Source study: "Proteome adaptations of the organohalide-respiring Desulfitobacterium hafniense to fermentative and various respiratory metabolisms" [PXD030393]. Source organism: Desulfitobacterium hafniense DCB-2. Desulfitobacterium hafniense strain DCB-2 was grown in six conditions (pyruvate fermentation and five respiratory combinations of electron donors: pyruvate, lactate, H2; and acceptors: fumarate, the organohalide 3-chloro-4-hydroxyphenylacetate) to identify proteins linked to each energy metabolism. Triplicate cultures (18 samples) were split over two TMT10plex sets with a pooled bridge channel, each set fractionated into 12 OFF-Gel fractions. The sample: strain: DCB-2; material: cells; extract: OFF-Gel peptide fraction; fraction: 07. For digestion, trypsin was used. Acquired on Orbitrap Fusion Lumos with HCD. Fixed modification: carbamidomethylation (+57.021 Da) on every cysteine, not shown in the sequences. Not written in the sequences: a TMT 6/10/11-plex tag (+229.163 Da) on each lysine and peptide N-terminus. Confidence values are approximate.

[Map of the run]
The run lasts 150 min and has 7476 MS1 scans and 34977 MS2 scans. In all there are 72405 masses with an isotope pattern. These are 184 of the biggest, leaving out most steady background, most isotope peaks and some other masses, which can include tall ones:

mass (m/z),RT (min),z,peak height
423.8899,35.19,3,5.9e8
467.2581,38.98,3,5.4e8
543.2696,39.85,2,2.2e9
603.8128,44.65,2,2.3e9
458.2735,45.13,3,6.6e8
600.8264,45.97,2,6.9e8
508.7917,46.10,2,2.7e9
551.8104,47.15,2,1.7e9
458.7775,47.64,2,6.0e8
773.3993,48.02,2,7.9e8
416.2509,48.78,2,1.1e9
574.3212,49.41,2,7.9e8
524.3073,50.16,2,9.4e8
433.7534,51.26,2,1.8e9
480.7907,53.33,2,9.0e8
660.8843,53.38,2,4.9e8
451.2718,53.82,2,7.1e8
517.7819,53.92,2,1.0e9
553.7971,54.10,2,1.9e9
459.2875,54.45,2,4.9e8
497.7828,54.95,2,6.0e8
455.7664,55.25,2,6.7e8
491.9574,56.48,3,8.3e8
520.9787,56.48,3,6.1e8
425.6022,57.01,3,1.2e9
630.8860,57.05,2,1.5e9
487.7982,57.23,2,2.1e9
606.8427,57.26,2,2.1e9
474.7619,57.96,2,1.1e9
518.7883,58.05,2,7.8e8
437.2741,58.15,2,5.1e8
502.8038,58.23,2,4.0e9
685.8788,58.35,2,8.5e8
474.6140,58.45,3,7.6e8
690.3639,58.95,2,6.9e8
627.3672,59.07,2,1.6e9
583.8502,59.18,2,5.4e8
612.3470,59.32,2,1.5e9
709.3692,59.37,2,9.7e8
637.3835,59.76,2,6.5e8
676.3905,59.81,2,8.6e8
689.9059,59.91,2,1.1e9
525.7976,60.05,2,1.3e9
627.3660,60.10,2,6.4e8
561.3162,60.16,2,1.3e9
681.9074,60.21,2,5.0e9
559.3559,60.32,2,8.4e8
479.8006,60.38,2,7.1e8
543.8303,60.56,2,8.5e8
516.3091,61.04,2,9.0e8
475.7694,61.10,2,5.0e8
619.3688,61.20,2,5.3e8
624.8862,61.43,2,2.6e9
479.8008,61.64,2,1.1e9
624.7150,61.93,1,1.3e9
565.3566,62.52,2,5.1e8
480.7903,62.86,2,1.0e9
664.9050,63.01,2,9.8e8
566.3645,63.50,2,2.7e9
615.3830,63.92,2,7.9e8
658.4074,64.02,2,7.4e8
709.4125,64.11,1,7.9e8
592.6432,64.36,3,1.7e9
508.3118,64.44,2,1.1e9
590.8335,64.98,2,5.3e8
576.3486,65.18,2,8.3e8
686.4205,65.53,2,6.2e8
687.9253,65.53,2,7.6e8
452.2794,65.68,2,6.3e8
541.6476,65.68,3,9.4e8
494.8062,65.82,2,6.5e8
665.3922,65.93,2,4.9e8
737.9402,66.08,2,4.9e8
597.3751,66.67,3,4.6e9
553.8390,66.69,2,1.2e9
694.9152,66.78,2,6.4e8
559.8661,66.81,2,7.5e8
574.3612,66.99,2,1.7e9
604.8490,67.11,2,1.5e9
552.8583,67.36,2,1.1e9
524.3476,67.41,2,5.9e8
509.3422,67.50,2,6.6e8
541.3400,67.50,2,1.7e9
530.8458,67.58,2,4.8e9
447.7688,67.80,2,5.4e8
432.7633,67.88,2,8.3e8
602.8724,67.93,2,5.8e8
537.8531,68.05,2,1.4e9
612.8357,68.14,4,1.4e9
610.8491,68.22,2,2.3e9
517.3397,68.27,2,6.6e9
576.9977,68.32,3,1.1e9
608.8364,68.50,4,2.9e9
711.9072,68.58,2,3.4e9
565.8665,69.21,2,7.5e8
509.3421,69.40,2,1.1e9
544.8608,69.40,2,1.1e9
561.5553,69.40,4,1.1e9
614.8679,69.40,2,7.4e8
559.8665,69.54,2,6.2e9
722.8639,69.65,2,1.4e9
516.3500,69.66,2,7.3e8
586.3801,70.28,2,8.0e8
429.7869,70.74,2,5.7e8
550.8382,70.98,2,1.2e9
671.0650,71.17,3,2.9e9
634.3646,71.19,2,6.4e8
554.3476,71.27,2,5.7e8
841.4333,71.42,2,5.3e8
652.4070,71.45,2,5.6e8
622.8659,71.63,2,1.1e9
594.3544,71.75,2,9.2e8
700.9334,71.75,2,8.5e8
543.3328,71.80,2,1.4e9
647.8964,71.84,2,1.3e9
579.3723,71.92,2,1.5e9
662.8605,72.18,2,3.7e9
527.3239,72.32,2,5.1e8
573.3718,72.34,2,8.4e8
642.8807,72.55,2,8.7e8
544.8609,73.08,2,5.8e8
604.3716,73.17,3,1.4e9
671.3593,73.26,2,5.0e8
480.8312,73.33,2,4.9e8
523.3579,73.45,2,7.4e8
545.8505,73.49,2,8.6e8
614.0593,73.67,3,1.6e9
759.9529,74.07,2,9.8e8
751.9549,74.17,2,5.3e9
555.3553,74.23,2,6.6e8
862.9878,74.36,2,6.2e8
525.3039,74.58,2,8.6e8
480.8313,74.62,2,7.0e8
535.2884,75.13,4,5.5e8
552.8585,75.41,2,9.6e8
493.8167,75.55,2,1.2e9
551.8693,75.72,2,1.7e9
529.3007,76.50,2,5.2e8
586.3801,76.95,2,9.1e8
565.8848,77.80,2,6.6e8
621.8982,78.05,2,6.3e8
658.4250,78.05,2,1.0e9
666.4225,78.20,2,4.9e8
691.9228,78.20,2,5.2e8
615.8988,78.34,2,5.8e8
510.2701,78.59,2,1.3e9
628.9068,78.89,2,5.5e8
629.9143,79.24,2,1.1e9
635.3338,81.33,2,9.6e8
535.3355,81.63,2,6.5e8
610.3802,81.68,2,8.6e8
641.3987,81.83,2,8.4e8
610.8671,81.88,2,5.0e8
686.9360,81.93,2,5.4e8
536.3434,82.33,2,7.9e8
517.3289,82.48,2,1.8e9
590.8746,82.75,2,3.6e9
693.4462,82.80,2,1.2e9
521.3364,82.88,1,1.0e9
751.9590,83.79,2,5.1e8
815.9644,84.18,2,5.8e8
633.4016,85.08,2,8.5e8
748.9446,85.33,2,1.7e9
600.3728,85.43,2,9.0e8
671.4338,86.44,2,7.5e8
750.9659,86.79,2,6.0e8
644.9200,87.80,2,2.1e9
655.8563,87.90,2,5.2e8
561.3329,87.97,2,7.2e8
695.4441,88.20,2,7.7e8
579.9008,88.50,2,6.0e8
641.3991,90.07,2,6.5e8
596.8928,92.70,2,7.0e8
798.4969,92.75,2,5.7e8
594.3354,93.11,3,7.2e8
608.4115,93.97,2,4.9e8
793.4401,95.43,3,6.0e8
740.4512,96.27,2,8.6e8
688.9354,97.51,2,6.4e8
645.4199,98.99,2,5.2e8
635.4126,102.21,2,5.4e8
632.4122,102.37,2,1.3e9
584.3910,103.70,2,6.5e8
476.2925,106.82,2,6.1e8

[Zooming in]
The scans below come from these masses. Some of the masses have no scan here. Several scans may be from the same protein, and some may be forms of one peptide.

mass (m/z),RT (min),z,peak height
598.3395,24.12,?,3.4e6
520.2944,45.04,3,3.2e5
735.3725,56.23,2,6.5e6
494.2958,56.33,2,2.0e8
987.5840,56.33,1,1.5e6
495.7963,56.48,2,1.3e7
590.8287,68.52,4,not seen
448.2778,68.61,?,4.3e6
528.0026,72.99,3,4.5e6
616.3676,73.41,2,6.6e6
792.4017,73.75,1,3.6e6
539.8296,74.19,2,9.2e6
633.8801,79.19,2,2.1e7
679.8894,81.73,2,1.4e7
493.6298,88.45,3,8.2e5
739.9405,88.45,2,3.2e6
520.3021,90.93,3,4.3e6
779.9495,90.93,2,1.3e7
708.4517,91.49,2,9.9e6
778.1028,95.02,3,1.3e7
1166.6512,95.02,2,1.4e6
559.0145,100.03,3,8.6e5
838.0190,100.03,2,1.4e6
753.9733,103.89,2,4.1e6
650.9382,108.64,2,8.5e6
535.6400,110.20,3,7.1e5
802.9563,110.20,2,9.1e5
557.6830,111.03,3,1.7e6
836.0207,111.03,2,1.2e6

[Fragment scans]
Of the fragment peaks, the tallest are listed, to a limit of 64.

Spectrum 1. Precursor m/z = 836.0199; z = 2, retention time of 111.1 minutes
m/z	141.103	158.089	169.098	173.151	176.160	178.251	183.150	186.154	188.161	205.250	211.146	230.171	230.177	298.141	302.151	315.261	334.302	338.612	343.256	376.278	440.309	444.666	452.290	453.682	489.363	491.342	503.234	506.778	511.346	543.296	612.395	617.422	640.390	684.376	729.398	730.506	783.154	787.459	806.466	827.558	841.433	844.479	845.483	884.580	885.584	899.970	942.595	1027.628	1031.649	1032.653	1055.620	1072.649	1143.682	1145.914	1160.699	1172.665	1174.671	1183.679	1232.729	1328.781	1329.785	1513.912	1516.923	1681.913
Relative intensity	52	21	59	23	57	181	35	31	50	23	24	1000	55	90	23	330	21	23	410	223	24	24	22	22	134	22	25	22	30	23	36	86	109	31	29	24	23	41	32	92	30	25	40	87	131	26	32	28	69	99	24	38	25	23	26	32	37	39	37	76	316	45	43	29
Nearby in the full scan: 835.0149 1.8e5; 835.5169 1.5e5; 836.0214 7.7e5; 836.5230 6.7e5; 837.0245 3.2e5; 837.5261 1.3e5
Marked peaks: y1 +K at 376.278; y2 +L at 489.363; y3 +Q at 617.422; y4 +L at 730.506; y5 +P at 827.558; y6 +G at 884.580; y7 +F at 1031.649; y8 +E at 1160.699; y10 +PA at 1328.781; b1 +L at 343.256; b2 +P at 440.309; b3 +A at 511.346; b4 +E at 640.390; b5 +F at 787.459; b6 +G at 844.479; a1 at 315.261; a4 at 612.395; int PAE at 298.141; int FGP at 302.151; int PLQL at 452.290; tag ion at 230.171
Suggested sequence: LPAEFGPLQLK
Confidence: high, 99%
From: Cobalamin B12-binding domain protein (Dhaf_0195, B8FZI0)

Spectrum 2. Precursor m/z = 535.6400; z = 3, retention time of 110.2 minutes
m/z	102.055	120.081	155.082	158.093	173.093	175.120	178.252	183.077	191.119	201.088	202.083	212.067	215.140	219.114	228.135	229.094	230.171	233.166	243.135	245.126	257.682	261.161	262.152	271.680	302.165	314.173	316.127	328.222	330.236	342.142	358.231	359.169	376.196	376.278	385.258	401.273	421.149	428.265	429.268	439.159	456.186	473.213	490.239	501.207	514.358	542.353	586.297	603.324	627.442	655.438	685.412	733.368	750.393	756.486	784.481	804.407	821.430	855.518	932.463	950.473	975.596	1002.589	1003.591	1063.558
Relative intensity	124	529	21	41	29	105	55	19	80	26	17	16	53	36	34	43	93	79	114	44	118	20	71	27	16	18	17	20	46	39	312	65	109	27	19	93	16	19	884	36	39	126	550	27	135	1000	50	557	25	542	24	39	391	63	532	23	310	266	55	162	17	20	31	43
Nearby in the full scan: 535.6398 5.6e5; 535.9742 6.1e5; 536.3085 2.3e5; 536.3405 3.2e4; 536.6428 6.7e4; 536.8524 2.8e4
Marked peaks: y1 +R at 175.120; y2 +S at 262.152; y3 +N at 376.196; y4 +N at 490.239; y5 +L at 603.324; y5 2+ at 302.165; y6 +F at 750.393; y7 +A at 821.430; y8 +E at 950.473; y9 +L at 1063.558; b1 +Q at 358.231; b2 +A at 429.268; b3 +I at 542.353; b4 +L at 655.438; b5 +E at 784.481; b6 +A at 855.518; b7 +F at 1002.589; y1-NH3 at 158.093; y2-NH3 at 245.126; y3-NH3 at 359.169; y4-NH3 at 473.213; y5-NH3 at 586.297; y6-NH3 at 733.368; y7-NH3 at 804.407; y8-H2O at 932.463; a1 at 330.236; a2 at 401.273; a3 at 514.358; a4 at 627.442; a5 at 756.486; int EA-CO at 173.093; int EA-H2O at 183.077; int AF-CO at 191.119; int EA at 201.088; int NS at 202.083; int LE-CO at 215.140; int AF at 219.114; int LN at 228.135; int NN at 229.094; int FL-CO at 233.166; int LE at 243.135; int FL at 261.161; int LEA at 314.173; int NNS at 316.127; immonium E at 102.055; immonium F at 120.081; tag ion at 230.171
Suggested sequence: QAILEAFLNNSR
Confidence: high, 99%
From: 3'-5' exonuclease DinG (dinG, B8FZZ1)

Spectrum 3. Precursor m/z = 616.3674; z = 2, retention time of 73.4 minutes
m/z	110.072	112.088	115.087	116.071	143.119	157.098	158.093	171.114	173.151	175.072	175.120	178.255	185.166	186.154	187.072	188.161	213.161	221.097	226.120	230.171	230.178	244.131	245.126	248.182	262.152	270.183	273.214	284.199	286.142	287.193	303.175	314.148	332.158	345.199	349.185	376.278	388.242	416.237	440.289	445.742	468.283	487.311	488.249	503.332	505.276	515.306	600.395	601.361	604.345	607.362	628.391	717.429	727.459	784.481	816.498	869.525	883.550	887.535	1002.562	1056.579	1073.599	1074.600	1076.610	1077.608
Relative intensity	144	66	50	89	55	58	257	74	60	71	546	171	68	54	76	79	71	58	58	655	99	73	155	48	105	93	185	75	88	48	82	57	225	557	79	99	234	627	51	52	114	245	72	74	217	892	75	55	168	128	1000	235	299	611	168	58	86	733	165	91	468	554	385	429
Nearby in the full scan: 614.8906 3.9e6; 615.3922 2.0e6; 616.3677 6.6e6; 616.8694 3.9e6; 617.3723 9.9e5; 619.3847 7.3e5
Marked peaks: y1 +R at 175.120; y2 +S at 262.152; y3 +S at 349.185; y5 +GV at 505.276; y6 +V at 604.345; y7 +L at 717.429; y8 +V at 816.498; y9 +A at 887.535; b1 +D at 345.199; b2 +A at 416.237; b3 +V at 515.306; b4 +L at 628.391; b5 +V at 727.459; b6 +G at 784.481; b7 +V at 883.550; y1-NH3 at 158.093; y2-NH3 at 245.126; y3-NH3 at 332.158; y5-NH3 at 488.249; y9-H2O at 869.525; a2 at 388.242; a3 at 487.311; a4 at 600.395; precursor-H2O 2+ at 607.362; int AV-CO at 143.119; int VG at 157.098; int AV at 171.114; int SS at 175.072; int VL-CO at 185.166; int VL at 213.161; int GVS-H2O at 226.120; int GVS at 244.131; int LVG at 270.183; int AVL at 284.199; immonium R-NH3 at 112.088; tag ion at 230.171
Suggested sequence: DAVLVGVSSR
Confidence: high, 99%
From: Transcriptional regulator MraZ (mraZ, B8FT65)

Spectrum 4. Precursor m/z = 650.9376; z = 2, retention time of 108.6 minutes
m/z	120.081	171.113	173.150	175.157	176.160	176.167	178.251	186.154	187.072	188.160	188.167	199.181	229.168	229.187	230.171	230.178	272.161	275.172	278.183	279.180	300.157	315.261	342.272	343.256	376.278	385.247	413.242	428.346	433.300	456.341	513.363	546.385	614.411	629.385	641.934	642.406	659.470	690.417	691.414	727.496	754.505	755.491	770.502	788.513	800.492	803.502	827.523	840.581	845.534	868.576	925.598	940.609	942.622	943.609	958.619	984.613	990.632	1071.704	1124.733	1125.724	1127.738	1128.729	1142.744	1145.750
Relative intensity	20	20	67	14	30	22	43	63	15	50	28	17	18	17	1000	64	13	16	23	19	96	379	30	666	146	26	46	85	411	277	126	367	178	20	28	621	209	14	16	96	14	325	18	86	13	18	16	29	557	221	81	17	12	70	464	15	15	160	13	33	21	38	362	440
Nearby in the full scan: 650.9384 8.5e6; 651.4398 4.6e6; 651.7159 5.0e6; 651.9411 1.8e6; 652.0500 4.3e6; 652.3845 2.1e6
Marked peaks: y1 +K at 376.278; y2 +G at 433.300; y3 +L at 546.385; y4 +I at 659.470; y5 +E at 788.513; y6 +G at 845.534; y7 +I at 958.619; b1 +L at 343.256; b2 +I at 456.341; b3 +G at 513.363; b4 +E at 642.406; b5 +I at 755.491; b6 +L at 868.576; b7 +G at 925.598; y5-H2O at 770.502; y6-H2O at 827.523; y7-H2O at 940.609; a1 at 315.261; a2 at 428.346; a4 at 614.411; a5 at 727.496; a6 at 840.581; precursor-H2O 2+ at 641.934; int IG at 171.113; int GE at 187.072; int IGE at 300.157; int IGEI at 413.242; tag ion at 230.171
Suggested sequence: LIGEILGK
Confidence: high, 99%
From: Periplasmic binding protein (Dhaf_0343, B8G1N7)

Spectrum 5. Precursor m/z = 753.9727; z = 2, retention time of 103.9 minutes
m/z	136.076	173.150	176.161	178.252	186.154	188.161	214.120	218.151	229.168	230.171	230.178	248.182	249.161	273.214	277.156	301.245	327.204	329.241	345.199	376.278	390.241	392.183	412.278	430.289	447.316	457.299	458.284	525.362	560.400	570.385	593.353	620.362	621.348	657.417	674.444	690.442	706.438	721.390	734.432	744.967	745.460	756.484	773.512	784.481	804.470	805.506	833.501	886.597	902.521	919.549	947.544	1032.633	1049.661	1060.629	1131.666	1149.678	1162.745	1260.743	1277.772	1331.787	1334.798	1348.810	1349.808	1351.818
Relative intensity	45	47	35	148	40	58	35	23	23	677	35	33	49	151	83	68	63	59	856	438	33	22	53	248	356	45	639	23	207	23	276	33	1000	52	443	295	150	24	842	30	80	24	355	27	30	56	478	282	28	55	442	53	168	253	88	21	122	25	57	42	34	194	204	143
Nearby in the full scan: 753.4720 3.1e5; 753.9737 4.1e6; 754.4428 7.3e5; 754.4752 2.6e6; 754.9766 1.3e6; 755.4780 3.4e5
Marked peaks: y1 +K at 376.278; y2 +A at 447.316; y3 +L at 560.400; y4 +N at 674.444; y5 +V at 773.512; y6 +L at 886.597; y7 +Y at 1049.661; y8 +L at 1162.745; b1 +D at 345.199; b2 +L at 458.284; b3 +Y at 621.348; b4 +L at 734.432; b5 +V at 833.501; b6 +N at 947.544; b7 +L at 1060.629; b8 +A at 1131.666; y4-NH3 at 657.417; y5-NH3 at 756.484; y7-NH3 at 1032.633; a2 at 430.289; a3 at 593.353; a4 at 706.438; a5 at 805.506; a6 at 919.549; precursor-H2O 2+ at 744.967; precursor-NH3 2+ at 745.460; int VN at 214.120; int LY-CO at 249.161; int LY at 277.156; int LVN at 327.204; int LYL at 390.241; immonium Y at 136.076; tag ion at 230.171
Suggested sequence: DLYLVNLAK
Confidence: high, 99%
From: Uncharacterized protein (Dhaf_1484, B8FP11)

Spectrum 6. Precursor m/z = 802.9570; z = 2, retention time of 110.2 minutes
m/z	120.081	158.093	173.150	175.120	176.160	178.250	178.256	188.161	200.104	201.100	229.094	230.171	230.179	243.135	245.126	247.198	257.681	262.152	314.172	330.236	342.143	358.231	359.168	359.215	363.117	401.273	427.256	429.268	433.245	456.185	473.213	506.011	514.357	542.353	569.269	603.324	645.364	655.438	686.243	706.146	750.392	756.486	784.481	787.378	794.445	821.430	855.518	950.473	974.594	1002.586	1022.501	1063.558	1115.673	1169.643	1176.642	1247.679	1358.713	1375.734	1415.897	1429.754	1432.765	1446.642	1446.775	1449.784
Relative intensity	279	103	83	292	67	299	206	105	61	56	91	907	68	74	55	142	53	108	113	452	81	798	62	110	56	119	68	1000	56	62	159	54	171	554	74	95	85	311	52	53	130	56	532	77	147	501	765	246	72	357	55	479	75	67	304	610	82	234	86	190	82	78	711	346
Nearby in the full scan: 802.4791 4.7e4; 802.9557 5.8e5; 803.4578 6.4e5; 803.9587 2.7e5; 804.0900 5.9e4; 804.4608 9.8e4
Same neutral mass as scan 2, in a different charge state and at about the same time. Shared peaks include scan 2's b7, y1, y2, y5, y6, y7, y8 and y9.
Marked peaks: y1 +R at 175.120; y2 +S at 262.152; y5 +LNN at 603.324; y6 +F at 750.392; y7 +A at 821.430; y8 +E at 950.473; y9 +L at 1063.558; y10 +I at 1176.642; y11 +A at 1247.679; b1 +Q at 358.231; b2 +A at 429.268; b3 +I at 542.353; b4 +L at 655.438; b5 +E at 784.481; b6 +A at 855.518; b7 +F at 1002.586; b8 +L at 1115.673; y1-NH3 at 158.093; y2-NH3 at 245.126; y3-NH3 at 359.168; y4-NH3 at 473.213; a1 at 330.236; a2 at 401.273; a3 at 514.357; a5 at 756.486; a7 at 974.594; precursor-NH3 2+ at 794.445; int NN-CO at 201.100; int NN at 229.094; int LE at 243.135; int LEA at 314.172; int AILE at 427.256; immonium F at 120.081; tag ion at 230.171
Suggested sequence: QAILEAFLNNSR
Confidence: high, 99%
From: 3'-5' exonuclease DinG (dinG, B8FZZ1)

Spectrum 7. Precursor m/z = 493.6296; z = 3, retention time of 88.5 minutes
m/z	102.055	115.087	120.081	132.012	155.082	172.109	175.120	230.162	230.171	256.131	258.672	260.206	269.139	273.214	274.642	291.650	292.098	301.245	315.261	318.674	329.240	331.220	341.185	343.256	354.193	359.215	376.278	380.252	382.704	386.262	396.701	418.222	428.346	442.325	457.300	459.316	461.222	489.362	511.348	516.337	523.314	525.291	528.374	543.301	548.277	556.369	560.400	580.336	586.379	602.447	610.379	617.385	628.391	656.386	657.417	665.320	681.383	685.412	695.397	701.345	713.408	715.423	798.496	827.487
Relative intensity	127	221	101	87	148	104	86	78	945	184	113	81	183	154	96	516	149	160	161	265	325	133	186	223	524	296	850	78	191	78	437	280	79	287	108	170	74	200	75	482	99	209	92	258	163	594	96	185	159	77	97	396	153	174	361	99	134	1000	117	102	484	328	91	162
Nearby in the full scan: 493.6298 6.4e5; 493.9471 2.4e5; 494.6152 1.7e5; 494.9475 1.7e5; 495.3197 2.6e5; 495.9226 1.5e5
Marked peaks: y1 +K at 376.278; y2 +M[Oxidation] at 523.314; y3 +G at 580.336; y4 +T at 681.383; b1 +V at 329.240; b2 +L at 442.325; b3 +N at 556.369; b4 +E at 685.412; b5 +L at 798.496; y2-CH4SO at 459.316; y3-CH4SO at 516.337; y4-CH4SO at 617.385; a1 at 301.245; a3 at 528.374; a4 at 657.417; immonium E at 102.055; tag ion at 230.171
Suggested sequence: VLNELTGM[Oxidation]K
Confidence: high, 99%
From: Uncharacterized protein (Dhaf_1484, B8FP11)

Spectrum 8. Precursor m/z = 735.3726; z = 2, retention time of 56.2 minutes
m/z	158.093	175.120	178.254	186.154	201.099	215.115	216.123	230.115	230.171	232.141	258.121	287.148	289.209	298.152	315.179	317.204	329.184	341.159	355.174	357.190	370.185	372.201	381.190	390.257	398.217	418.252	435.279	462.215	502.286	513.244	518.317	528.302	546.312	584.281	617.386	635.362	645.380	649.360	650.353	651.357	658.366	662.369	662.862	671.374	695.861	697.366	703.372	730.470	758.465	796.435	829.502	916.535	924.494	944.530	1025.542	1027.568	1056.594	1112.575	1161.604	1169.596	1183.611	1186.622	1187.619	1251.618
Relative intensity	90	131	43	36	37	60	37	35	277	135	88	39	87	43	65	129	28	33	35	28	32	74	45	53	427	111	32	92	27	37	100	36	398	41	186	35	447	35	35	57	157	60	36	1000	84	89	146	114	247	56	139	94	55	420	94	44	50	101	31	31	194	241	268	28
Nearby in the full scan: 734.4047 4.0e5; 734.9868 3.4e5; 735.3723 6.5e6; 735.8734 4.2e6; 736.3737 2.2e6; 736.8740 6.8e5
Marked peaks: y1 +R at 175.120; y2 +G at 232.141; b1 +S at 317.204; b2 +T at 418.252; b3 +Q at 546.312; b4 +V at 645.380; b5 +I at 758.465; b6 +A at 829.502; b7 +D at 944.530; y1-NH3 at 158.093; y2-NH3 at 215.115; y3-CH4SO at 315.179; y4-CH4SO at 462.215; b3-H2O at 528.302; b8-CH4SO at 1027.568; a1 at 289.209; a2 at 390.257; a3 at 518.317; a4 at 617.386; a5 at 730.470; a7 at 916.535; precursor-CH4SO 2+ at 703.372; int TQV at 329.184; tag ion at 230.171
Suggested sequence: STQVIADM[Oxidation]M[Oxidation]GR
Confidence: high, 99%
From: Periplasmic binding protein (Dhaf_0343, B8G1N7)

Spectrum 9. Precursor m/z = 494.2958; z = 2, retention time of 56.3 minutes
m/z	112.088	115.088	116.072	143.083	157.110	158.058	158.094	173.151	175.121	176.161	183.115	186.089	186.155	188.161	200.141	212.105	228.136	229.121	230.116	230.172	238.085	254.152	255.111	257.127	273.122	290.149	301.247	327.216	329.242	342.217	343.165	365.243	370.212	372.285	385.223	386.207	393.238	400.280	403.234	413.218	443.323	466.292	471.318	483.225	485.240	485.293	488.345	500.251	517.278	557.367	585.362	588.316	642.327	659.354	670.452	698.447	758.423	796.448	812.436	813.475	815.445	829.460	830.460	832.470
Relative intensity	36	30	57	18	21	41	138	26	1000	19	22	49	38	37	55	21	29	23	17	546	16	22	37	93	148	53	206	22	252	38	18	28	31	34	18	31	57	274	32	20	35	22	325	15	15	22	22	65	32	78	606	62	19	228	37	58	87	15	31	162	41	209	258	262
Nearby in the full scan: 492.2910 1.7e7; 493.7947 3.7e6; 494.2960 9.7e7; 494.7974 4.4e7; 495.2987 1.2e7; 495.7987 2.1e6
Marked peaks: y1 +R at 175.121; y2 +D at 290.149; y3 +I at 403.234; y4 +N at 517.278; y5 +A at 588.316; y6 +A at 659.354; b1 +V at 329.242; b2 +A at 400.280; b3 +A at 471.318; b4 +N at 585.362; b5 +I at 698.447; b6 +D at 813.475; y1-H2O at 157.110; y1-NH3 at 158.094; y2-NH3 at 273.122; y3-H2O at 385.223; y3-NH3 at 386.207; y4-NH3 at 500.251; y6-NH3 at 642.327; b6-NH3 at 796.448; a1 at 301.247; a2 at 372.285; a3 at 443.323; a4 at 557.367; a5 at 670.452; precursor-H2O 2+ at 485.293; int AA-CO at 115.088; int AA at 143.083; int AN at 186.089; int NI-CO at 200.141; int NI at 228.136; int ID at 229.121; int AAN at 257.127; int NID at 343.165; int AANI at 370.212; immonium R-NH3 at 112.088; tag ion at 230.172
Suggested sequence: VAANIDR
Confidence: high, 99%
From: Prepilin-type N-terminal cleavage/methylation domain-containing protein (Dhaf_3556, B8FQB3)

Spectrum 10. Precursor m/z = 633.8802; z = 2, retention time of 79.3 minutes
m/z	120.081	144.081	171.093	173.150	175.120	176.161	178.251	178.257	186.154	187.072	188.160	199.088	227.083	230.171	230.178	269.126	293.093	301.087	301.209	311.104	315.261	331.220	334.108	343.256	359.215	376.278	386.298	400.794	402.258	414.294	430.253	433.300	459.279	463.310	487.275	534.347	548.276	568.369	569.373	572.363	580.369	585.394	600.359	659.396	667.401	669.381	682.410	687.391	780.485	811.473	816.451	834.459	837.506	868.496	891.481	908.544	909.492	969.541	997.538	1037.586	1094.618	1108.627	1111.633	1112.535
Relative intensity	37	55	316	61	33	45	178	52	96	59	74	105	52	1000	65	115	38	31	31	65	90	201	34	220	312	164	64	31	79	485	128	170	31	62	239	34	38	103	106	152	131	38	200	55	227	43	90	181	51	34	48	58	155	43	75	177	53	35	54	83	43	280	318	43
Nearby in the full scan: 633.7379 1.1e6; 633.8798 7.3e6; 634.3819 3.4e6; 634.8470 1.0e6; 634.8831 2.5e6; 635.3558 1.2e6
Marked peaks: y1 +K at 376.278; y2 +G at 433.300; y3 +F at 580.369; y4 +S at 667.401; y5 +L at 780.485; y6 +G at 837.506; y7 +A at 908.544; b1 +E at 359.215; b2 +A at 430.253; b3 +G at 487.275; b4 +L at 600.359; b5 +S at 687.391; b6 +F at 834.459; b7 +G at 891.481; b5-H2O at 669.381; b6-H2O at 816.451; a1 at 331.220; a2 at 402.258; a3 at 459.279; a4 at 572.363; a5 at 659.396; immonium F at 120.081; tag ion at 230.171
Suggested sequence: EAGLSFGK
Confidence: high, 99%
From: Periplasmic binding protein (Dhaf_0343, B8G1N7)

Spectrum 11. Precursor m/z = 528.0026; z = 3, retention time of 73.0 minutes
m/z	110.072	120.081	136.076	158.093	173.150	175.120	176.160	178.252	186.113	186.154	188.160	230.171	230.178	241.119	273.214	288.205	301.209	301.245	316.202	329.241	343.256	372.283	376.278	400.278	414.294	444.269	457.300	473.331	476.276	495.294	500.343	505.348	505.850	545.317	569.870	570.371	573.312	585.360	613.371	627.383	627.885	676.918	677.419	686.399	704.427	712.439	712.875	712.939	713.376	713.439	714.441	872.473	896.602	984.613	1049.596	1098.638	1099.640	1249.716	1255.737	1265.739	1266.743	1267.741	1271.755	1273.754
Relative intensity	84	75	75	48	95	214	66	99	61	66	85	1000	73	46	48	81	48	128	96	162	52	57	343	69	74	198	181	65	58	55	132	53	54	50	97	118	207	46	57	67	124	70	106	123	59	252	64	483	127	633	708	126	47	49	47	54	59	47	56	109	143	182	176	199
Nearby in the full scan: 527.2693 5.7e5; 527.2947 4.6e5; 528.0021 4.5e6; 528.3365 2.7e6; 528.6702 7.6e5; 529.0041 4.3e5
Marked peaks: y1 +K at 376.278; y3 +YK at 896.602; y4 2+ +I at 505.348; y5 2+ +E at 569.870; y6 2+ +D at 627.383; b1 +V at 329.241; b2 +D at 444.269; b3 +E at 573.312; b4 +I at 686.399; a1 at 301.245; a3 at 545.317; immonium Y at 136.076; tag ion at 230.171; y4 2+ 13C at 505.850; y5 2+ 13C at 570.371
Suggested sequence: VDEIYKK
Confidence: high, 99%
From: Periplasmic binding protein (Dhaf_0343, B8G1N7)

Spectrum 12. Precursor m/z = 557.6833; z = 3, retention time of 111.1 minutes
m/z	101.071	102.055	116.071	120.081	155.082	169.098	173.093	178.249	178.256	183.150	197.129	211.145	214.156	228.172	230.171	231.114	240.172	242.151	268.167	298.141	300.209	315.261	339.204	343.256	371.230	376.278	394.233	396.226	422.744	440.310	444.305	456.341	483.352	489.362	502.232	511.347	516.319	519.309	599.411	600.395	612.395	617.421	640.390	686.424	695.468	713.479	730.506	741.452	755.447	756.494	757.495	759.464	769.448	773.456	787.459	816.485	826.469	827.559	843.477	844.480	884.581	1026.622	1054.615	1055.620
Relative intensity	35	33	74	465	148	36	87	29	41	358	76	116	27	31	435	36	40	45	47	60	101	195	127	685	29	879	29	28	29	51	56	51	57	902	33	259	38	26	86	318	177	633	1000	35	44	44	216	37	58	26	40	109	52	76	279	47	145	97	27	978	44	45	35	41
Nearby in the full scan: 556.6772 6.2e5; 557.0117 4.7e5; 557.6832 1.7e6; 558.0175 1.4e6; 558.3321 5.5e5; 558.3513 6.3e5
Same neutral mass as scan 1, in a different charge state and at about the same time. Recurring here: scan 1's b5, b6, y1, y2, y3, y4, y5 and y6.
Marked peaks: y1 +K at 376.278; y2 +L at 489.362; y3 +Q at 617.421; y4 +L at 730.506; y5 +P at 827.559; y6 +G at 884.581; b1 +L at 343.256; b2 +P at 440.310; b3 +A at 511.347; b4 +E at 640.390; b5 +F at 787.459; b6 +G at 844.480; b8 +PL at 1054.615; y3-H2O at 599.411; y3-NH3 at 600.395; y4-NH3 at 713.479; b5-H2O at 769.448; b6-H2O at 826.469; a1 at 315.261; a3 at 483.352; a4 at 612.395; a5 at 759.464; a6 at 816.485; a8 at 1026.622; int GP at 155.082; int PA at 169.098; int PL-CO at 183.150; int PL at 211.145; int LQ-CO at 214.156; int LQ at 242.151; int GPL at 268.167; int PAE at 298.141; int PLQ at 339.204; int GPLQ at 396.226; int PAEFG at 502.232; immonium Q at 101.071; immonium E at 102.055; immonium F at 120.081; tag ion at 230.171; b8 13C at 1055.620
Suggested sequence: LPAEFGPLQLK
Confidence: high, 99%
From: Cobalamin B12-binding domain protein (Dhaf_0195, B8FZI0)

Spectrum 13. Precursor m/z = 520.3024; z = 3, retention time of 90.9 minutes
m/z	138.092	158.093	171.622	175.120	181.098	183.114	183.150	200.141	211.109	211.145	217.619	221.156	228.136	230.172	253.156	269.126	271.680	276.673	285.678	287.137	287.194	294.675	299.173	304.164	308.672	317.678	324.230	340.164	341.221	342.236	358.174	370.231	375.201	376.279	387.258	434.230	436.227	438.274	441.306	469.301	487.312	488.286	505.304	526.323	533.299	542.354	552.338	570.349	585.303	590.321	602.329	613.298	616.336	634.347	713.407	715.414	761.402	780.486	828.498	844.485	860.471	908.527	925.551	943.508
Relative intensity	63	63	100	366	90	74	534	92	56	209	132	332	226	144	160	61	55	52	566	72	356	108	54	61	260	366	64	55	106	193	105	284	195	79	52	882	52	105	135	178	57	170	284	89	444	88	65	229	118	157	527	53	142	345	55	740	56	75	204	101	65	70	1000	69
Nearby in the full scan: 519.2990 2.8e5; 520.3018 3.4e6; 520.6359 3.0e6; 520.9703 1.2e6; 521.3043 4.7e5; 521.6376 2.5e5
Marked peaks: y1 +R at 175.120; y2 +E at 304.164; y3 +A at 375.201; y4 +L at 488.286; y5 +N at 602.329; y6 +I at 715.414; y7 +I at 828.498; y8 +P at 925.551; b1 +G at 287.194; b2 +M[Oxidation] at 434.230; b3 +V at 533.299; b4 +T at 634.347; b6 +PI at 844.485; y1-NH3 at 158.093; y2-NH3 at 287.137; y3-NH3 at 358.174; y5-NH3 at 585.303; y8-NH3 at 908.527; b2-CH4SO at 370.231; b3-CH4SO at 469.301; b4-CH4SO at 570.349; b4-H2O at 616.336; b6-CH4SO at 780.486; a3 at 505.304; int PI-CO at 183.150; int IN-CO at 200.141; int PI at 211.145; int IN at 228.136; int NLA at 299.173; int PII at 324.230; int IIN at 341.221; int PIIN at 438.274; tag ion at 230.172
Suggested sequence: GM[Oxidation]VTPIINLAER
Confidence: high, 99%
From: CheW protein (Dhaf_1611, B8FPD4)

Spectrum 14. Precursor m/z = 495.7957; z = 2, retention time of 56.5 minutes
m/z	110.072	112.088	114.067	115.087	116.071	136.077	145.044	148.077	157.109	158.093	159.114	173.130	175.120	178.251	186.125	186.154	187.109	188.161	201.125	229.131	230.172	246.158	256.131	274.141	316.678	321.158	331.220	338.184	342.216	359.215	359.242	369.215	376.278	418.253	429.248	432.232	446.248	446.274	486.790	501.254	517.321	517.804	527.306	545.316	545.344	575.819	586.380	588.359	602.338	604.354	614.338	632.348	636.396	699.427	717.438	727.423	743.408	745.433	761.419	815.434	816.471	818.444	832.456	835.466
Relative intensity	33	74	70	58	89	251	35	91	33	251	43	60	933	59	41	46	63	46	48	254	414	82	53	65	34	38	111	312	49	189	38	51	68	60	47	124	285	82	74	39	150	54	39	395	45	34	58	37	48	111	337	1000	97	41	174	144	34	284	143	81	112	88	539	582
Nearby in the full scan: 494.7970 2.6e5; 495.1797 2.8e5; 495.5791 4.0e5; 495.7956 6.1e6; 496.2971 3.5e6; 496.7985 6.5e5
Marked peaks: y1 +R at 175.120; y2 +A at 246.158; y3 +I at 359.242; y4 +S at 446.274; y5 +V at 545.344; b1 +E at 359.215; b2 +S at 446.248; b3 +V at 545.316; b4 +S at 632.348; b5 +I at 745.433; b6 +A at 816.471; y1-H2O at 157.109; y1-NH3 at 158.093; y2-NH3 at 229.131; y3-NH3 at 342.216; y4-NH3 at 429.248; b3-H2O at 527.306; b4-H2O at 614.338; b5-H2O at 727.423; a1 at 331.220; a2 at 418.253; a3 at 517.321; a4 at 604.354; a5 at 717.438; precursor-H2O 2+ at 486.790; int SV-CO at 159.114; int SI-CO at 173.130; int SV at 187.109; int SI at 201.125; int SVS-H2O at 256.131; int SVS at 274.141; immonium R-NH3 at 112.088; tag ion at 230.172
Suggested sequence: ESVSIAR
Confidence: high, 99%
From: Cobalamin B12-binding domain protein (Dhaf_0195, B8FZI0)

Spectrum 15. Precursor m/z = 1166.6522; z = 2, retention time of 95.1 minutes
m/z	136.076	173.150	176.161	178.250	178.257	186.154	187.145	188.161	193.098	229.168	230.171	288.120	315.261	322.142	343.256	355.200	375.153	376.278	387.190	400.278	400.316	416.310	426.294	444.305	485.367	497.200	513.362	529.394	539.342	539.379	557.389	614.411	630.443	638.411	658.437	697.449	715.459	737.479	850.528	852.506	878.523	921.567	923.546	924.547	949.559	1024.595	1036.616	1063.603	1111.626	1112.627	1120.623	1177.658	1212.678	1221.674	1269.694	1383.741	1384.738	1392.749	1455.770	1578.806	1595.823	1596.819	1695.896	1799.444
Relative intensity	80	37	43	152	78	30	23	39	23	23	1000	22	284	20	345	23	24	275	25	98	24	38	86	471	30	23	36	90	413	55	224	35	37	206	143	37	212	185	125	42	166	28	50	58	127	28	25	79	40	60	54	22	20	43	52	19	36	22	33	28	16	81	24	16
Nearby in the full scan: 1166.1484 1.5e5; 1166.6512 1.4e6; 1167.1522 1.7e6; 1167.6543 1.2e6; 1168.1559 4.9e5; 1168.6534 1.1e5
Marked peaks: y1 +K at 376.278; y2 +Y at 539.342; y3 +V at 638.411; y4 +V at 737.479; y5 +D at 852.506; y6 +A at 923.546; y7 +T at 1024.595; y8 +S at 1111.626; y9 +T at 1212.678; y10 +G at 1269.694; y11 +N at 1383.741; b1 +I at 343.256; b2 +T at 444.305; b3 +I at 557.389; b4 +T at 658.437; b5 +G at 715.459; b6 +Y at 878.523; b7 +A at 949.559; b8 +N at 1063.603; b9 +G at 1120.623; b10 +T at 1221.674; b14 at 1595.823; b2-H2O at 426.294; b3-H2O at 539.379; b5-H2O at 697.449; b14-NH3 at 1578.806; a1 at 315.261; a2 at 416.310; a3 at 529.394; a4 at 630.443; a6 at 850.528; a7 at 921.567; int TAD at 288.120; int TGY at 322.142; int STAD at 375.153; int TADV at 387.190; immonium Y at 136.076; tag ion at 230.171; y6 13C at 924.547
Suggested sequence: ITITGYANGTSTADVVYK
Confidence: high, 99%
From: Prepilin-type N-terminal cleavage/methylation domain-containing protein (Dhaf_3556, B8FQB3)

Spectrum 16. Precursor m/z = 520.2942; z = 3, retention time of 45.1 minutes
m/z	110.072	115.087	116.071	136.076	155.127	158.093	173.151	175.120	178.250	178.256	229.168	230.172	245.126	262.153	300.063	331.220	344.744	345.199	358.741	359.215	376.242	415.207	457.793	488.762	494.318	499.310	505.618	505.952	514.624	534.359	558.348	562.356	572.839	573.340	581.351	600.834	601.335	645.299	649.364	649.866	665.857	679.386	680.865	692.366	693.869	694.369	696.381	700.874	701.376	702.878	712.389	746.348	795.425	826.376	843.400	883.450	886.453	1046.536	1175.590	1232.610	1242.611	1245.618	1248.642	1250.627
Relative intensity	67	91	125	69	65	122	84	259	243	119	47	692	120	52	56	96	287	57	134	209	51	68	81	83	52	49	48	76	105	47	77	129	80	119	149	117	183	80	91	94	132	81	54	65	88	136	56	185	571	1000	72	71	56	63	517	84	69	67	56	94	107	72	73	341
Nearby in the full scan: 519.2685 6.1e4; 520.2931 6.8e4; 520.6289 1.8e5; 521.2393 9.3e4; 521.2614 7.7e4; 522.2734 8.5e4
Marked peaks: y1 +R at 175.120; y2 +S at 262.153; y3 +H[Oxidation] at 415.207; y5 +TE at 645.299; y6 +T at 746.348; y7 +P at 843.400; y8 2+ +K at 600.834; b1 +E at 359.215; b2 2+ +K at 358.741; b4 2+ +PT at 457.793; b6 2+ +TE at 572.839; b7 2+ +H[Oxidation] at 649.364; y1-NH3 at 158.093; y2-NH3 at 245.126; y7-NH3 at 826.376; b5-H2O 2+ at 499.310; a1 at 331.220; immonium H at 110.072; tag ion at 230.172; b7 2+ 13C at 649.866
Suggested sequence: EKPTTEH[Oxidation]SR
Confidence: fairly high, 90%
From: CheW protein (Dhaf_1611, B8FPD4)

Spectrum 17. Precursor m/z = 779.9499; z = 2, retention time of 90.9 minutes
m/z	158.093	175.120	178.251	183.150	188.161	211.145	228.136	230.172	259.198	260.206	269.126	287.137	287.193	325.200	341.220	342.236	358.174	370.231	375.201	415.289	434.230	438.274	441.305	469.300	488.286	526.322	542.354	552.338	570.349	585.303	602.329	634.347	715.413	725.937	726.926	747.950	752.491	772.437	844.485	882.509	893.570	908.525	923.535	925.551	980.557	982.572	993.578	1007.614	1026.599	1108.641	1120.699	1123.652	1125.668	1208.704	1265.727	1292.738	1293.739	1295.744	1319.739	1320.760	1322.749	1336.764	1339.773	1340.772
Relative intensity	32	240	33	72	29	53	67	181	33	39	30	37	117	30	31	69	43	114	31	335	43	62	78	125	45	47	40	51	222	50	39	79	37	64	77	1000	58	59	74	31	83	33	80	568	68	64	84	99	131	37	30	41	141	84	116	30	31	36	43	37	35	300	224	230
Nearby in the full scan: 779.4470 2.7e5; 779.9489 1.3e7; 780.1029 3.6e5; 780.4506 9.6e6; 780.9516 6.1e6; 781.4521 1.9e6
The same neutral mass as scan 13, at another charge and at about the same time. The peaks in common include that scan's b4, b6, y1, y3, y4, y5, y6 and y8.
Marked peaks: y1 +R at 175.120; y3 +AE at 375.201; y4 +L at 488.286; y5 +N at 602.329; y6 +I at 715.413; y8 +PI at 925.551; y9 +T at 1026.599; y10 +V at 1125.668; b1 +G at 287.193; b2 +M[Oxidation] at 434.230; b4 +VT at 634.347; b6 +PI at 844.485; y1-NH3 at 158.093; y2-NH3 at 287.137; y3-NH3 at 358.174; y5-NH3 at 585.303; y8-NH3 at 908.525; y10-NH3 at 1108.641; y11-CH4SO at 1208.704; b2-CH4SO at 370.231; b3-CH4SO at 469.300; b4-CH4SO at 570.349; b7-CH4SO at 893.570; b8-CH4SO at 1007.614; b9-CH4SO at 1120.699; a1 at 259.198; precursor-CH4SO 2+ at 747.950; int IIN at 341.220; int PIIN at 438.274; tag ion at 230.172
Suggested sequence: GM[Oxidation]VTPIINLAER
Confidence: high, 99%
From: CheW protein (Dhaf_1611, B8FPD4)

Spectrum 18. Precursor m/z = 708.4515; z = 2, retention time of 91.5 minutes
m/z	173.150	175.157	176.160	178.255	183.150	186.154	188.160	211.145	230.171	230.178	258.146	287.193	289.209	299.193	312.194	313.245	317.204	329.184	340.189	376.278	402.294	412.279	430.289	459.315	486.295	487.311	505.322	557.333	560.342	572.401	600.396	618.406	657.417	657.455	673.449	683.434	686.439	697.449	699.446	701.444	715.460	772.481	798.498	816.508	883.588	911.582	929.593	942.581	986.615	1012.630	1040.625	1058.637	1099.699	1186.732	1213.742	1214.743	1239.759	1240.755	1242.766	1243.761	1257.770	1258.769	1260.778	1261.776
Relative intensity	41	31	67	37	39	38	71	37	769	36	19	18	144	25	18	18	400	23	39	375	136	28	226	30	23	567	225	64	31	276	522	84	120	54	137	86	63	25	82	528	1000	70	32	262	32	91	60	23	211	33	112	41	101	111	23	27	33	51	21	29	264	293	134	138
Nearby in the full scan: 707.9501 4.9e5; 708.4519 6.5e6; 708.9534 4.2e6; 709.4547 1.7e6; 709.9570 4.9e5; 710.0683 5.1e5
Marked peaks: y1 +K at 376.278; y2 +E at 505.322; y3 +L at 618.406; y4 +P at 715.460; y5 +T at 816.508; y6 +L at 929.593; y7 +G at 986.615; y8 +L at 1099.699; b1 +S at 317.204; b2 +L at 430.289; b3 +G at 487.311; b4 +L at 600.396; b5 +T at 701.444; b6 +P at 798.498; b7 +L at 911.582; b8 +E at 1040.625; y4-H2O at 697.449; b2-H2O at 412.279; b5-H2O at 683.434; a1 at 289.209; a2 at 402.294; a3 at 459.315; a4 at 572.401; a5 at 673.449; a7 at 883.588; a8 at 1012.630; precursor-H2O 2+ at 699.446; int PL-CO at 183.150; int PL at 211.145; int LTP at 312.194; int PLE at 340.189; tag ion at 230.171
Suggested sequence: SLGLTPLEK
Confidence: high, 99%
From: 3'-5' exonuclease DinG (dinG, B8FZZ1)

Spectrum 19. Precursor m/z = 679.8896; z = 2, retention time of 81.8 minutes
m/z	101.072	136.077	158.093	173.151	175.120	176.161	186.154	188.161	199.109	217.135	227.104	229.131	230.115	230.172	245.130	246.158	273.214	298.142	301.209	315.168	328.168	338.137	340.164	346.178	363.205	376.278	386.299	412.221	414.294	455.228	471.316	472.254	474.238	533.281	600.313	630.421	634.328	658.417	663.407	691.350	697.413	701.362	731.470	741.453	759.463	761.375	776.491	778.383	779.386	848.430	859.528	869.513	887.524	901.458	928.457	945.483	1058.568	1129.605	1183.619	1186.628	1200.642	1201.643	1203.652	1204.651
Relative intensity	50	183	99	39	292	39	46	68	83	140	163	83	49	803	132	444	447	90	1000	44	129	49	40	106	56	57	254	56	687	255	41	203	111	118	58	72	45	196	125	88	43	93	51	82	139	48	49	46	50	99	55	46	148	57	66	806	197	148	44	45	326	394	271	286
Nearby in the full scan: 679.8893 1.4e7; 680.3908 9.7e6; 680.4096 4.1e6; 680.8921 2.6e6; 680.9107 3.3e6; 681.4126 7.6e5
Marked peaks: y1 +R at 175.120; y2 +A at 246.158; y4 +PE at 472.254; y5 +Q at 600.313; y6 +T at 701.362; y7 +F at 848.430; y8 +P at 945.483; y9 +L at 1058.568; b1 +A at 301.209; b2 +L at 414.294; b4 +PF at 658.417; b5 +T at 759.463; b6 +Q at 887.524; y1-NH3 at 158.093; y2-NH3 at 229.131; y4-NH3 at 455.228; y8-NH3 at 928.457; b5-H2O at 741.453; b6-H2O at 869.513; a1 at 273.214; a2 at 386.299; a4 at 630.421; a5 at 731.470; a6 at 859.528; int PE-CO at 199.109; int PF-CO at 217.135; int PE at 227.104; int TQ at 230.115; int PF at 245.130; int PEA at 298.142; int PFT-H2O at 328.168; int PFT at 346.178; int PFTQ at 474.238; immonium Q at 101.072; tag ion at 230.172
Suggested sequence: ALPFTQPEAR
Confidence: high, 99%
From: Transcriptional regulator MraZ (mraZ, B8FT65)

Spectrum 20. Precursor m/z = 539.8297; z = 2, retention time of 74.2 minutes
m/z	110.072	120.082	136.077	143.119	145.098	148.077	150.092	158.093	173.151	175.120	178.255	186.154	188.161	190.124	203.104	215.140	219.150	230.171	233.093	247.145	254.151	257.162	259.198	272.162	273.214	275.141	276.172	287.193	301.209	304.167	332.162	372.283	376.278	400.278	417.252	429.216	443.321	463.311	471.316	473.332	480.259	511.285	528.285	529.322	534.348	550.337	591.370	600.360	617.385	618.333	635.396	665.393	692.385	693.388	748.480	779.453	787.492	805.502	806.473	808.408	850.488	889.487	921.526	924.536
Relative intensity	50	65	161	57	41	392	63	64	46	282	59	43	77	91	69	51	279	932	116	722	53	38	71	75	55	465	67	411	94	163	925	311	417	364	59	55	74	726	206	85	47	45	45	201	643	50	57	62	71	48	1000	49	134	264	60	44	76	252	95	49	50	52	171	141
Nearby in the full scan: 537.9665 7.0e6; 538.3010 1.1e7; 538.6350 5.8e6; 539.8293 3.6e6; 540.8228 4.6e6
Marked peaks: y1 +R at 175.120; y4 +YIV at 550.337; b1 +A at 301.209; b2 +V at 400.278; b3 +E at 529.322; b4 +Y at 692.385; y1-NH3 at 158.093; y2-NH3 at 257.162; a1 at 273.214; a2 at 372.283; immonium Y at 136.077; tag ion at 230.171
Suggested sequence: AVEYIVR
Confidence: fairly high, 90%
From: Stage 0 sporulation protein A homolog (Dhaf_0287, B8G0T6)

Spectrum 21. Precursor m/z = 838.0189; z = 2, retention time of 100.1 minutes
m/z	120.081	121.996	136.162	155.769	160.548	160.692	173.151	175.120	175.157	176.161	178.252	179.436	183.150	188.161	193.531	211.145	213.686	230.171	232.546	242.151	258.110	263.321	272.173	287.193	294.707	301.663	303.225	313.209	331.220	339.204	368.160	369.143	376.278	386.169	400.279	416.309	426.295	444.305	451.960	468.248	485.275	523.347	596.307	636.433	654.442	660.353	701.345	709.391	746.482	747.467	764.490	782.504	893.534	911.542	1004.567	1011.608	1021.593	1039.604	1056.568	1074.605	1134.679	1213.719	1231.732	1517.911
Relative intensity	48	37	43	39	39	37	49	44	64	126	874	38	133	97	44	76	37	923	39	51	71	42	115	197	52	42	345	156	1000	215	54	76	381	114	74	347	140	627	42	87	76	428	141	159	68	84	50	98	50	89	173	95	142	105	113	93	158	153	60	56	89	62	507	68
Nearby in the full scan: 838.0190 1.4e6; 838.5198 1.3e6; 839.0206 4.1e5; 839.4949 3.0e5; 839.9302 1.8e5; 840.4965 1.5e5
Marked peaks: y1 +K at 376.278; y2 +F at 523.347; y3 +I at 636.433; y4 +Q at 764.490; y5 +E at 893.534; y6 +Q at 1021.593; y7 +L at 1134.679; y8 +P at 1231.732; b1 +T at 331.220; b2 +I at 444.305; b4 +PL at 654.442; b5 +Q at 782.504; b6 +E at 911.542; b7 +Q at 1039.604; y4-H2O at 746.482; y4-NH3 at 747.467; y6-NH3 at 1004.567; y8-H2O at 1213.719; b2-H2O at 426.295; a1 at 303.225; a2 at 416.309; a7 at 1011.608; int IP-CO at 183.150; int IP at 211.145; int LQ at 242.151; int QE at 258.110; int PLQ at 339.204; int QEQ-H2O at 368.160; int QEQ at 386.169; int PLQE at 468.248; int PLQEQ at 596.307; int PLQEQI at 709.391; immonium F at 120.081; tag ion at 230.171
Suggested sequence: TIPLQEQIFK
Confidence: high, 99%
From: 3'-5' exonuclease DinG (dinG, B8FZZ1)

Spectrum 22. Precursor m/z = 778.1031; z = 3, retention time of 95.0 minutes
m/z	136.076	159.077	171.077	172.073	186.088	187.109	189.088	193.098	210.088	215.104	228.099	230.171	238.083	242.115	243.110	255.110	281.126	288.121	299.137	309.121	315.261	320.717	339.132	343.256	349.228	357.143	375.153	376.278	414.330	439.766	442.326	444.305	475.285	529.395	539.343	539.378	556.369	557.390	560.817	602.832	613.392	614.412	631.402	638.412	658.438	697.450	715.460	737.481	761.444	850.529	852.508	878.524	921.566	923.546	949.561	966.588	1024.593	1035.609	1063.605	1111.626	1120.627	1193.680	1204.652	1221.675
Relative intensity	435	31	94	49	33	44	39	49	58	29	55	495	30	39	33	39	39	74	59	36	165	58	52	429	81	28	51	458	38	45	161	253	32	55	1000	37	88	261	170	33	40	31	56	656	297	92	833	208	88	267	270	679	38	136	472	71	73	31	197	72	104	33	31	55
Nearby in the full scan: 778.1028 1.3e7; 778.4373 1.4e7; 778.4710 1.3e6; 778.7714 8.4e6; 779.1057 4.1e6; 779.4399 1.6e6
The same neutral mass as scan 15, at another charge and at about the same time. The peaks in common include that scan's y1, y2, y3, y4, y5, y6, y7 and y8.
Marked peaks: y1 +K at 376.278; y2 +Y at 539.343; y3 +V at 638.412; y4 +V at 737.481; y5 +D at 852.508; y6 +A at 923.546; y7 +T at 1024.593; y8 +S at 1111.626; b1 +I at 343.256; b2 +T at 444.305; b3 +I at 557.390; b4 +T at 658.438; b5 +G at 715.460; b6 +Y at 878.524; b7 +A at 949.561; b8 +N at 1063.605; b9 +G at 1120.627; b10 +T at 1221.675; b3-H2O at 539.378; b5-H2O at 697.450; b10-NH3 at 1204.652; a1 at 315.261; a3 at 529.395; a6 at 850.529; a7 at 921.566; a8 at 1035.609; a10 at 1193.680; int TG at 159.077; int TS-H2O at 171.077; int NG at 172.073; int AN at 186.088; int DV-CO at 187.109; int TS at 189.088; int DV at 215.104; int ANG at 243.110; int TAD at 288.121; int STAD at 375.153; immonium Y at 136.076; tag ion at 230.171
Suggested sequence: ITITGYANGTSTADVVYK
Confidence: high, 99%
From: Prepilin-type N-terminal cleavage/methylation domain-containing protein (Dhaf_3556, B8FQB3)

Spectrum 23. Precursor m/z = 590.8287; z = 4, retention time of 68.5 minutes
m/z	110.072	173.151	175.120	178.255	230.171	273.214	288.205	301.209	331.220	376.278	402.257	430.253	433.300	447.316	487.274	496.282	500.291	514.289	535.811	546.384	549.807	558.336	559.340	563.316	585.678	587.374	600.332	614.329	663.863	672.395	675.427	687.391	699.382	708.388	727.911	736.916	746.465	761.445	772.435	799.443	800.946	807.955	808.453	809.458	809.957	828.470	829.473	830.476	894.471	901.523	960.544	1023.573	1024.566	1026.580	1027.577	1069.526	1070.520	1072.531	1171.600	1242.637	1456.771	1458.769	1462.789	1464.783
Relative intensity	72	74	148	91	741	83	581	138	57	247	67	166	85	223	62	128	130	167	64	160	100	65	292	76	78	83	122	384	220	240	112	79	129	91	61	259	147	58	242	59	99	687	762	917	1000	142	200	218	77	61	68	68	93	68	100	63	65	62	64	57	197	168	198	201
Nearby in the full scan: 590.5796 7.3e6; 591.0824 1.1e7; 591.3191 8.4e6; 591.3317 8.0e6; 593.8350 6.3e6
Marked peaks: -
Suggested sequence: unidentified

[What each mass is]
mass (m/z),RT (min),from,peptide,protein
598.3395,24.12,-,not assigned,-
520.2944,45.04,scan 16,EKPTTEH[Oxidation]SR,CheW protein (B8FPD4)
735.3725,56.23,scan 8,STQVIADM[Oxidation]M[Oxidation]GR,Periplasmic binding protein (B8G1N7)
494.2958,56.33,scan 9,VAANIDR,Prepilin-type N-terminal cleavage/methylation domain-containing protein (B8FQB3)
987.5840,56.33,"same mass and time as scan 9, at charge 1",VAANIDR,Prepilin-type N-terminal cleavage/methylation domain-containing protein (B8FQB3)
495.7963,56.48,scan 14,ESVSIAR,Cobalamin B12-binding domain protein (B8FZI0)
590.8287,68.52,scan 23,not assigned,-
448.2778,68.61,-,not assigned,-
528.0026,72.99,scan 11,VDEIYKK,Periplasmic binding protein (B8G1N7)
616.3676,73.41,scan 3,DAVLVGVSSR,mraZ
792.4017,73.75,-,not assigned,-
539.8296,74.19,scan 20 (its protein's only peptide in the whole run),AVEYIVR,Stage 0 sporulation protein A homolog (B8G0T6) (rests on one peptide)
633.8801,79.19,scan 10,EAGLSFGK,Periplasmic binding protein (B8G1N7)
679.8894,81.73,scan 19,ALPFTQPEAR,mraZ
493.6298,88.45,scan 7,VLNELTGM[Oxidation]K,Uncharacterized protein (B8FP11)
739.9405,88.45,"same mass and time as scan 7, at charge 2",VLNELTGM[Oxidation]K,Uncharacterized protein (B8FP11)
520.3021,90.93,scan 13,GM[Oxidation]VTPIINLAER,CheW protein (B8FPD4)
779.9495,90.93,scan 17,GM[Oxidation]VTPIINLAER,CheW protein (B8FPD4)
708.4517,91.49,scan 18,SLGLTPLEK,dinG
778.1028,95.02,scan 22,ITITGYANGTSTADVVYK,Prepilin-type N-terminal cleavage/methylation domain-containing protein (B8FQB3)
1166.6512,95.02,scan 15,ITITGYANGTSTADVVYK,Prepilin-type N-terminal cleavage/methylation domain-containing protein (B8FQB3)
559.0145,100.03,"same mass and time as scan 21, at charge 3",TIPLQEQIFK,dinG
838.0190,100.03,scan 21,TIPLQEQIFK,dinG
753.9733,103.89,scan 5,DLYLVNLAK,Uncharacterized protein (B8FP11)
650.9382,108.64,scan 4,LIGEILGK,Periplasmic binding protein (B8G1N7)
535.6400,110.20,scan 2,QAILEAFLNNSR,dinG
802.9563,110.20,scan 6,QAILEAFLNNSR,dinG
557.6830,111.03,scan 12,LPAEFGPLQLK,Cobalamin B12-binding domain protein (B8FZI0)
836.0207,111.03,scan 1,LPAEFGPLQLK,Cobalamin B12-binding domain protein (B8FZI0)

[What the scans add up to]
- Scans 1, 12 and 14: 2 peptides of Cobalamin B12-binding domain protein (Dhaf_0195, B8FZI0). These scans cover residues 18-24 and 83-93 of its 218 residues.
- Scans 2, 6, 18 and 21: 3 peptides of 3'-5' exonuclease DinG (dinG, B8FZZ1). These scans cover residues 136-144, 311-320 and 785-796 of its 929 residues.
- Scans 3 and 19: 2 peptides of Transcriptional regulator MraZ (mraZ, B8FT65). These scans cover residues 57-66 and 102-111 of its 143 residues.
- Scans 4, 8, 10 and 11: 4 peptides of Periplasmic binding protein (Dhaf_0343, B8G1N7). These scans cover residues 40-50, 174-181, 343-349 and 361-368 of its 373 residues.
- Scans 5 and 7: 2 peptides of Uncharacterized protein (Dhaf_1484, B8FP11). These scans cover residues 17-25 and 126-134 of its 139 residues.
- Scans 9, 15 and 22: 2 peptides of Prepilin-type N-terminal cleavage/methylation domain-containing protein (Dhaf_3556, B8FQB3). These scans cover residues 56-62 and 130-147 of its 153 residues.
- Scans 13, 16 and 17: 2 peptides of CheW protein (Dhaf_1611, B8FPD4). These scans cover residues 47-58 and 63-71 of its 141 residues.